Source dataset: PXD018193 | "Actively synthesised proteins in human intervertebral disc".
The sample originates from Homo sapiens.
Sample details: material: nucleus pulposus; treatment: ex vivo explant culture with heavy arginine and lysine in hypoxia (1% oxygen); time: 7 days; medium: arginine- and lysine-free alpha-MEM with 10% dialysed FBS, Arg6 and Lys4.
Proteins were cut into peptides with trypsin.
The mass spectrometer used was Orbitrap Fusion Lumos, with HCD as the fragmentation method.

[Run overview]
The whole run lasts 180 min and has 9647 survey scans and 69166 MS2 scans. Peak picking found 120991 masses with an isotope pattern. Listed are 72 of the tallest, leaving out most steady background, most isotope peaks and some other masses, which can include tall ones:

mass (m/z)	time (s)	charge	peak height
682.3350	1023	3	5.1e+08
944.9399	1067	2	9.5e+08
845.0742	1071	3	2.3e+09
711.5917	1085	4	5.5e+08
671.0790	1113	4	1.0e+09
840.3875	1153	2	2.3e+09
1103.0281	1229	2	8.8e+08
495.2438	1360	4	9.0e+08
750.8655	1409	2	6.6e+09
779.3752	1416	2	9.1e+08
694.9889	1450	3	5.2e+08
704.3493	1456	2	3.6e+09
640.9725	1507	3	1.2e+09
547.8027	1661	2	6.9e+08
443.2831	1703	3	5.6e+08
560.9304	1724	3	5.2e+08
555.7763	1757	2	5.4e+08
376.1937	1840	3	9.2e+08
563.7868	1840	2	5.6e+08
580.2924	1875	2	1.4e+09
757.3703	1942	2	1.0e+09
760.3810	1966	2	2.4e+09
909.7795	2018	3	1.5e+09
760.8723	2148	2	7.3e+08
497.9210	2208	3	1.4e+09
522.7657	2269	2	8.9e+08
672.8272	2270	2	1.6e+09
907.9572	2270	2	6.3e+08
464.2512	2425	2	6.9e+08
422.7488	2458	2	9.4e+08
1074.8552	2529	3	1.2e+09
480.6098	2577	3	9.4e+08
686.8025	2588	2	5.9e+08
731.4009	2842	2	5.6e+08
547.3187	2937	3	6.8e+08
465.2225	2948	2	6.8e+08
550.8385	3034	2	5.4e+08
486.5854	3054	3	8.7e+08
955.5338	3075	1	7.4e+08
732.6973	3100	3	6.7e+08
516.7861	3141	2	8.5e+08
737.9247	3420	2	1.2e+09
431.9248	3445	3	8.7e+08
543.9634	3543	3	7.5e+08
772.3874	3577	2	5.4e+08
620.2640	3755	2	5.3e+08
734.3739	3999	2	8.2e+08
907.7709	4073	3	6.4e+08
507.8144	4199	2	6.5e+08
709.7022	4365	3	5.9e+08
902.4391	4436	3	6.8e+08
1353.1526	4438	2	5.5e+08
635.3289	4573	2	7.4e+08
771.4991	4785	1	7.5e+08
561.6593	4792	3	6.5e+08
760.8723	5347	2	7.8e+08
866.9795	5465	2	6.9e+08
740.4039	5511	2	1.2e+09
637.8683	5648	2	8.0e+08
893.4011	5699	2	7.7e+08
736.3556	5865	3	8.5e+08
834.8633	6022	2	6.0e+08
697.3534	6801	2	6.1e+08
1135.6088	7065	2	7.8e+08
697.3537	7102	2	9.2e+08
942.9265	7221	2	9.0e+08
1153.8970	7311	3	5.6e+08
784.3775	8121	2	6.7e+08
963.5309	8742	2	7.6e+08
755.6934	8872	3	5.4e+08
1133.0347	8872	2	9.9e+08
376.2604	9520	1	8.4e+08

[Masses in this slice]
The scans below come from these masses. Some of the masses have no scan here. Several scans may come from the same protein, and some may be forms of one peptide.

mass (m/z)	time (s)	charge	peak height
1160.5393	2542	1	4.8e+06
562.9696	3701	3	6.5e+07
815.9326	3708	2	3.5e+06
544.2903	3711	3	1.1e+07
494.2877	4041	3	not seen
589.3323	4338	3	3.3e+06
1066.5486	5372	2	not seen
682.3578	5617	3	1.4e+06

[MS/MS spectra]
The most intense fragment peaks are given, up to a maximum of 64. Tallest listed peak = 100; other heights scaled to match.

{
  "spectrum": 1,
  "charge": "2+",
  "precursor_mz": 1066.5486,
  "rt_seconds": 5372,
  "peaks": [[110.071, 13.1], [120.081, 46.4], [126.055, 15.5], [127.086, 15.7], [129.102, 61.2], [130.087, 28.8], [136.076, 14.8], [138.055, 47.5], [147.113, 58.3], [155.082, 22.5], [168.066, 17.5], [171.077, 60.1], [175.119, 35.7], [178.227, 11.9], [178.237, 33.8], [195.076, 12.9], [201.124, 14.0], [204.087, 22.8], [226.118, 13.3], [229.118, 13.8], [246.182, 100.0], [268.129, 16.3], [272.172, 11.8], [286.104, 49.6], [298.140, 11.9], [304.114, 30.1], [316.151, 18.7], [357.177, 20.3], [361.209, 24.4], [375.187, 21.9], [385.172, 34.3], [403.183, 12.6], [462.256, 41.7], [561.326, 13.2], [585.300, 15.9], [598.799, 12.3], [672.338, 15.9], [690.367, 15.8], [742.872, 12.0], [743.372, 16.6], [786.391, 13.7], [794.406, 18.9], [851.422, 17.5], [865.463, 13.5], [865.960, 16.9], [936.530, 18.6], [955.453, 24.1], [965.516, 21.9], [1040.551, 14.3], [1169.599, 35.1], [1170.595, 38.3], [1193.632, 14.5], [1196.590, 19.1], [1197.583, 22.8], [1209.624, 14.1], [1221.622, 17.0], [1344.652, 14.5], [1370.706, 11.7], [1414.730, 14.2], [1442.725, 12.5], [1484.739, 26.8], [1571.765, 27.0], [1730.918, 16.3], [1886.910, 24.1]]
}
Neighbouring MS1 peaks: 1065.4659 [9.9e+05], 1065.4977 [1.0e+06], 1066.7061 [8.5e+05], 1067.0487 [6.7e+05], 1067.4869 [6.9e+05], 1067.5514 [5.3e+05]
Annotation: {"imm(F)": 120.08, "y1-18": 129.10, "y1-17": 130.09, "y1": 147.11, "internal TV": 201.12, "internal DL": 229.12, "y2": 246.18, "b3-18": 286.10, "internal DTV-18": 298.14, "b3": 304.11, "internal DTV": 316.15, "internal DLQ": 357.18, "y3": 361.21, "a4": 375.19, "b4-18": 385.17, "b4": 403.18, "y4": 462.26, "y5": 561.33, "b11^2": 598.80, "b12^2": 672.34, "y6": 690.37, "b14^2": 786.39, "y15^2": 865.46, "y15^2 iso1": 865.96, "b9": 955.45, "y17^2": 965.52, "b11": 1196.59, "b11 iso1": 1197.58, "a13": 1414.73, "b13": 1442.73, "b14": 1571.77, "b17": 1886.91}
Assignment: SDTVPSPRDLQFVEVTDVK
How sure: confident, 99%
From: Fibronectin (FN1, P02751)

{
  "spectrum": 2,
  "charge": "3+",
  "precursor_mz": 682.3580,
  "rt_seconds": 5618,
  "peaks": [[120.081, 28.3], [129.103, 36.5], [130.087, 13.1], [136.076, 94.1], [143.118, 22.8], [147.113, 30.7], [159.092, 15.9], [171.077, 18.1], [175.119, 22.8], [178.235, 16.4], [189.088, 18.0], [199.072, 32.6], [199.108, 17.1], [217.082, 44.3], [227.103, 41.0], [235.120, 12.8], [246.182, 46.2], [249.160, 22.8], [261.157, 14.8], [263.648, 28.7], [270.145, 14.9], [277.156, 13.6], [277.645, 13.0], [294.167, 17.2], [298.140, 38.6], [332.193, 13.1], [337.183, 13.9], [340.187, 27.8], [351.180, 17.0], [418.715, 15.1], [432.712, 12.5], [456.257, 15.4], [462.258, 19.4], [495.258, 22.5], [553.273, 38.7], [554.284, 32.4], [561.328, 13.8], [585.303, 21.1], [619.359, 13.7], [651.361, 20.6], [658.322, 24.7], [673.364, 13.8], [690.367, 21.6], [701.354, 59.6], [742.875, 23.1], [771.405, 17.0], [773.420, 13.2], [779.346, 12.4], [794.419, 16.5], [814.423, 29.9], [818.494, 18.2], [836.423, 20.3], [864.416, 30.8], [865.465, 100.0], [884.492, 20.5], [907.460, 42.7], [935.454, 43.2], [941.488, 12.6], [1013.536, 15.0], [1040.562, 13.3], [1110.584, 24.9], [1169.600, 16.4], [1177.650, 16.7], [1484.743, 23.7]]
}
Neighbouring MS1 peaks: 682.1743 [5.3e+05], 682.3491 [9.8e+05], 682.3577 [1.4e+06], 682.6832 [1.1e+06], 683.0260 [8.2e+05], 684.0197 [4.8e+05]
Compared with scan 1, the neutral mass is about 87.03 Da lighter. The peaks in common include scan 1's y1, y2, y4, y5, y6 and y15^2. Shifted by that mass, divided by the ion's charge: that scan's b3 to 217.08 (b2 here), b14 to 1484.74 (b13 here), b14^2 to 742.88 (b13^2 here).
Annotation: {"imm(F)": 120.08, "y1-18": 129.10, "y1-17": 130.09, "y1": 147.11, "a2": 189.09, "b2-18": 199.07, "b2": 217.08, "y2": 246.18, "b3-18": 298.14, "y4": 462.26, "internal PSPRD": 553.27, "y5": 561.33, "y6": 690.37, "b13^2": 742.88, "y13^2": 773.42, "y15^2": 865.47, "y10": 1177.65, "b13": 1484.74}
Assignment: DTVPSPRDLQFVEVTDVK
How sure: confident, 99%
From: Fibronectin (FN1, P02751)

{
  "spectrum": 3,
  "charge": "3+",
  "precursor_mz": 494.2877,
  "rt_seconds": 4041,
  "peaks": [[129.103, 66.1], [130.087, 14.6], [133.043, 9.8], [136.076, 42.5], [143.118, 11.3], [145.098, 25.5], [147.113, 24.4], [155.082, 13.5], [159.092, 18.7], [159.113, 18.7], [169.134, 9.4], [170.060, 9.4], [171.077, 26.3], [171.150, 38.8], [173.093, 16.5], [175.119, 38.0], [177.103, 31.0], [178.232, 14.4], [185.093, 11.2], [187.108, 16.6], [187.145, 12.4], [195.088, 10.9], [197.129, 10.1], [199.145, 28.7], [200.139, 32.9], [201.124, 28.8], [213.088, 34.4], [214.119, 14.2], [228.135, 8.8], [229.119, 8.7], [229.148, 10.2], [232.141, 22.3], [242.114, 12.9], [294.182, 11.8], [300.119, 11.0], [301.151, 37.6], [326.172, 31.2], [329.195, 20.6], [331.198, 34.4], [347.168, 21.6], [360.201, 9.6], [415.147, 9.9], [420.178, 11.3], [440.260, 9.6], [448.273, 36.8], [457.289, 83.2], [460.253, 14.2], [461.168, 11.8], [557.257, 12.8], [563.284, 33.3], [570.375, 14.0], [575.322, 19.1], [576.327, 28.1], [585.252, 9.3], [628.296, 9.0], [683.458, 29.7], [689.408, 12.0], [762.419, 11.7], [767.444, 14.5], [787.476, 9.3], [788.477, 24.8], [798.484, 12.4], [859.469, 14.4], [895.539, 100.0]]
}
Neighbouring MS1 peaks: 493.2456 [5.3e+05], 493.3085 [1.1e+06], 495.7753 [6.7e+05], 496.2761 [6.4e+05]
Annotation: {"y1-18": 129.10, "y1-17": 130.09, "a2": 145.10, "y1": 147.11, "b2-18": 155.08, "b2": 173.09, "y4^2": 229.15, "b3-18": 242.11, "internal SVN": 301.15, "internal IPD": 326.17, "y4-17": 440.26, "y8^2": 448.27, "y4": 457.29, "y5": 570.38, "y6": 683.46, "y7": 798.48, "y8": 895.54}
Assignment: ATSVNIPDLLPGRK
How sure: confident, 99%
From: Fibronectin (FN1, P02751)

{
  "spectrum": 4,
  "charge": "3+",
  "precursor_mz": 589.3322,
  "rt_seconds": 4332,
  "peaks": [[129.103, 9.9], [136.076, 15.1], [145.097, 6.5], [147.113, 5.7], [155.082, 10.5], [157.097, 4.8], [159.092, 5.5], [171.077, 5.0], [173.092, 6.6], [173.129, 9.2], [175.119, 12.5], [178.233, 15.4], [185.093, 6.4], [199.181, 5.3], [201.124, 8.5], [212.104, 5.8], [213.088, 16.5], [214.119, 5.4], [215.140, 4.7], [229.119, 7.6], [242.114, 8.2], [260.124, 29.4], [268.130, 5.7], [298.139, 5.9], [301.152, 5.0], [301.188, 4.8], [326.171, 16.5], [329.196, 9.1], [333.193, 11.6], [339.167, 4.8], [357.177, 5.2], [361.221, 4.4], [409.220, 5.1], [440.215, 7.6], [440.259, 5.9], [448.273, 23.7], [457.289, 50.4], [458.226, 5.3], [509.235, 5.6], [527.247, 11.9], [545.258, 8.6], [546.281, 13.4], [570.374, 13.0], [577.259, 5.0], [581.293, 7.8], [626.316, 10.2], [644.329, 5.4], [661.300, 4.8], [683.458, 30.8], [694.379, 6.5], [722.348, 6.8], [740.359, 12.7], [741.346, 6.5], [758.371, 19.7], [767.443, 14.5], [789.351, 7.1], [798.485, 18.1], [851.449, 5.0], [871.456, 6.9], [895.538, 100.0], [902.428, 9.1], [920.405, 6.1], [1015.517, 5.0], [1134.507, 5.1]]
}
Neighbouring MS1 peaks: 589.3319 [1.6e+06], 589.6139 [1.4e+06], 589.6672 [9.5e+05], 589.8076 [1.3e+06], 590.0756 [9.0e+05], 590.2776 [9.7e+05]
Against scan 3, this peptide measures about 285.13 Da heavier. Recurring here: scan 3's y1, y4, y5, y6, y7, y8 and y8^2. Moved by the same mass: that scan's b2 to 458.23 (b5 here).
Annotation: {"y1-18": 129.10, "internal TA-28": 145.10, "y1": 147.11, "internal PG": 155.08, "a2": 157.10, "internal TA": 173.09, "b2": 185.09, "internal DL-28": 201.12, "internal PD": 213.09, "internal VN": 214.12, "internal DL": 229.12, "internal STA-18": 242.11, "internal STA": 260.12, "b3-18": 268.13, "internal SVN": 301.15, "internal IPD": 326.17, "b4-18": 339.17, "b4": 357.18, "b5-18": 440.22, "y4-17": 440.26, "y8^2": 448.27, "y4": 457.29, "b5": 458.23, "b6-18": 527.25, "b6": 545.26, "y5": 570.37, "b7-18": 626.32, "b7": 644.33, "y6": 683.46, "b8-18": 740.36, "b8-17": 741.35, "b8": 758.37, "y7": 798.49, "b9": 871.46, "y8": 895.54}
Assignment: PSTATSVNIPDLLPGRK
How sure: confident, 99%
From: Fibronectin (FN1, P02751)

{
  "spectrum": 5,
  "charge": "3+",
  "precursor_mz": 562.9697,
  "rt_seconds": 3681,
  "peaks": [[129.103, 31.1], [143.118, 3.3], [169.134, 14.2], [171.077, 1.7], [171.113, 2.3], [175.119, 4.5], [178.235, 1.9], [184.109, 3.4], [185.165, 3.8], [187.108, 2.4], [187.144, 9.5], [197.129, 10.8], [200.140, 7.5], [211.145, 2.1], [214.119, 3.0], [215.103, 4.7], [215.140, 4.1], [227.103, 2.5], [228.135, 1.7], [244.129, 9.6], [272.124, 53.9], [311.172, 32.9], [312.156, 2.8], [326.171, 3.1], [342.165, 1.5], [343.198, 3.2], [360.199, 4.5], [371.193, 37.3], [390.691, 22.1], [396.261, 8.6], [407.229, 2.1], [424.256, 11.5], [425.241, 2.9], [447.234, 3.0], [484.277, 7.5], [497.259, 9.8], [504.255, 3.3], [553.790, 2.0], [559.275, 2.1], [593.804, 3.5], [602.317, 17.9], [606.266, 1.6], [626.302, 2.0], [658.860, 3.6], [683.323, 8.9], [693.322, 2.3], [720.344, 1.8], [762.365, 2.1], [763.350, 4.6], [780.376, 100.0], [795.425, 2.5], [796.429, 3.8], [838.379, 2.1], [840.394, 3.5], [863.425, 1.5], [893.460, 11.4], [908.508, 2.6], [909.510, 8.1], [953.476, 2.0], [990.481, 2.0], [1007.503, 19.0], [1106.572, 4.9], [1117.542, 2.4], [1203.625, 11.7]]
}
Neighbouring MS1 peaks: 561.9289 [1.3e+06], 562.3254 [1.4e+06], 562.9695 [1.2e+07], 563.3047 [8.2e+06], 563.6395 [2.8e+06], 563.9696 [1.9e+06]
Annotation: {"a1": 129.10, "internal PV-28": 169.13, "y1": 175.12, "internal DV-28": 187.11, "internal PV": 197.13, "internal NL-28": 200.14, "internal IP": 211.15, "internal VN": 214.12, "internal DV": 215.10, "internal NL": 228.14, "a2": 244.13, "b2": 272.12, "internal PVN": 311.17, "y6^2": 342.17, "a3": 343.20, "y3": 360.20, "b3": 371.19, "y7^2": 390.69, "internal IPVN": 424.26, "internal DVIP": 425.24, "y8^2": 447.23, "b4": 484.28, "y4": 497.26, "y9^2": 504.26, "y10^2": 553.79, "y11-17^2": 593.80, "y11^2": 602.32, "internal PGEHGQ": 606.27, "y5": 626.30, "y12^2": 658.86, "y6": 683.32, "y7-18": 762.37, "y7-17": 763.35, "y7": 780.38, "y8": 893.46, "y9-17": 990.48, "y9": 1007.50, "y10": 1106.57, "y11": 1203.63}
Assignment: (+57.02)-VDVIPVNLPGEHGQR
How sure: leaning, 70%
From: Fibronectin (FN1, P02751), if the peptide is right

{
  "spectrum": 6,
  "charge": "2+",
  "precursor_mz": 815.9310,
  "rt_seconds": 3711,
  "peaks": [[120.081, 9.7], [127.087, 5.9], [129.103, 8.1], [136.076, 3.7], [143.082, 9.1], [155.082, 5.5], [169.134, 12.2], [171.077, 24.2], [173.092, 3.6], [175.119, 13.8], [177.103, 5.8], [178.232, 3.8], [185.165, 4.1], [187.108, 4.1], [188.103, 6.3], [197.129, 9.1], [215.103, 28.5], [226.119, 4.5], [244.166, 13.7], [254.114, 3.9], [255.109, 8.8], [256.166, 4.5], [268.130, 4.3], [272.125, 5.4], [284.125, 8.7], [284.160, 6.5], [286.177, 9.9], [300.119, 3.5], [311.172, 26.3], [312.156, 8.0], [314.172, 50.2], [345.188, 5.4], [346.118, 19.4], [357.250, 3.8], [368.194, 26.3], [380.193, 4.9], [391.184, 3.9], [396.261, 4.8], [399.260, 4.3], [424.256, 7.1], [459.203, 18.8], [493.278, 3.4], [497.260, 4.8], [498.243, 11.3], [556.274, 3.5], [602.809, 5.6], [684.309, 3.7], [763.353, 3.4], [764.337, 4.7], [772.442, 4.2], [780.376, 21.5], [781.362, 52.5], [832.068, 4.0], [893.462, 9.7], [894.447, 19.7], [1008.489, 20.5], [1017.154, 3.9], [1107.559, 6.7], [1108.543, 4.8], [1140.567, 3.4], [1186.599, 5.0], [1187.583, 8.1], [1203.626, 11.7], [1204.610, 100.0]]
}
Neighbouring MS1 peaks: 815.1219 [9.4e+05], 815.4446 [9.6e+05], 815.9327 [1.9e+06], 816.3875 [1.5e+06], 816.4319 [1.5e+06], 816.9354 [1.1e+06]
Annotation: {"internal PG-28": 127.09, "internal PG": 155.08, "internal PV-28": 169.13, "y1": 175.12, "a2": 187.11, "internal PV": 197.13, "b2": 215.10, "internal PGE": 284.13, "a3": 286.18, "internal PVN": 311.17, "b3": 314.17, "y7^2": 391.18, "internal IPVN": 424.26, "y4": 498.24, "y11^2": 602.81, "y6": 684.31, "y7-18": 763.35, "y7-17": 764.34, "y7": 781.36, "y8": 894.45, "y9": 1008.49, "y10": 1107.56, "y11-18": 1186.60, "y11-17": 1187.58, "y11": 1204.61}
Assignment: VDVIPVNLPGEHGQ(+0.98)R
How sure: fairly confident, 95%
From: Fibronectin (FN1, P02751)

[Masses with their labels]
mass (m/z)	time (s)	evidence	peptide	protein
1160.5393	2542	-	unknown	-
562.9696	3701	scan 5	(+57.02)-VDVIPVNLPGEHGQR (uncertain)	FN1, if the peptide is right
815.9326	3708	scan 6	VDVIPVNLPGEHGQ(+0.98)R	FN1
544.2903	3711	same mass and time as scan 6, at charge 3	VDVIPVNLPGEHGQ(+0.98)R	FN1
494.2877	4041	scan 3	ATSVNIPDLLPGRK	FN1
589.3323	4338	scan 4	PSTATSVNIPDLLPGRK	FN1
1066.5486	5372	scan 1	SDTVPSPRDLQFVEVTDVK	FN1
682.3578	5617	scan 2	DTVPSPRDLQFVEVTDVK	FN1

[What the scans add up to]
- Scans 1, 2, 3, 4 and 6: 5 peptides of Fibronectin (FN1, P02751). These scans cover residues 769-785, 904-922 and 939-953 of its 2477 residues. Scan 5 may belong here too.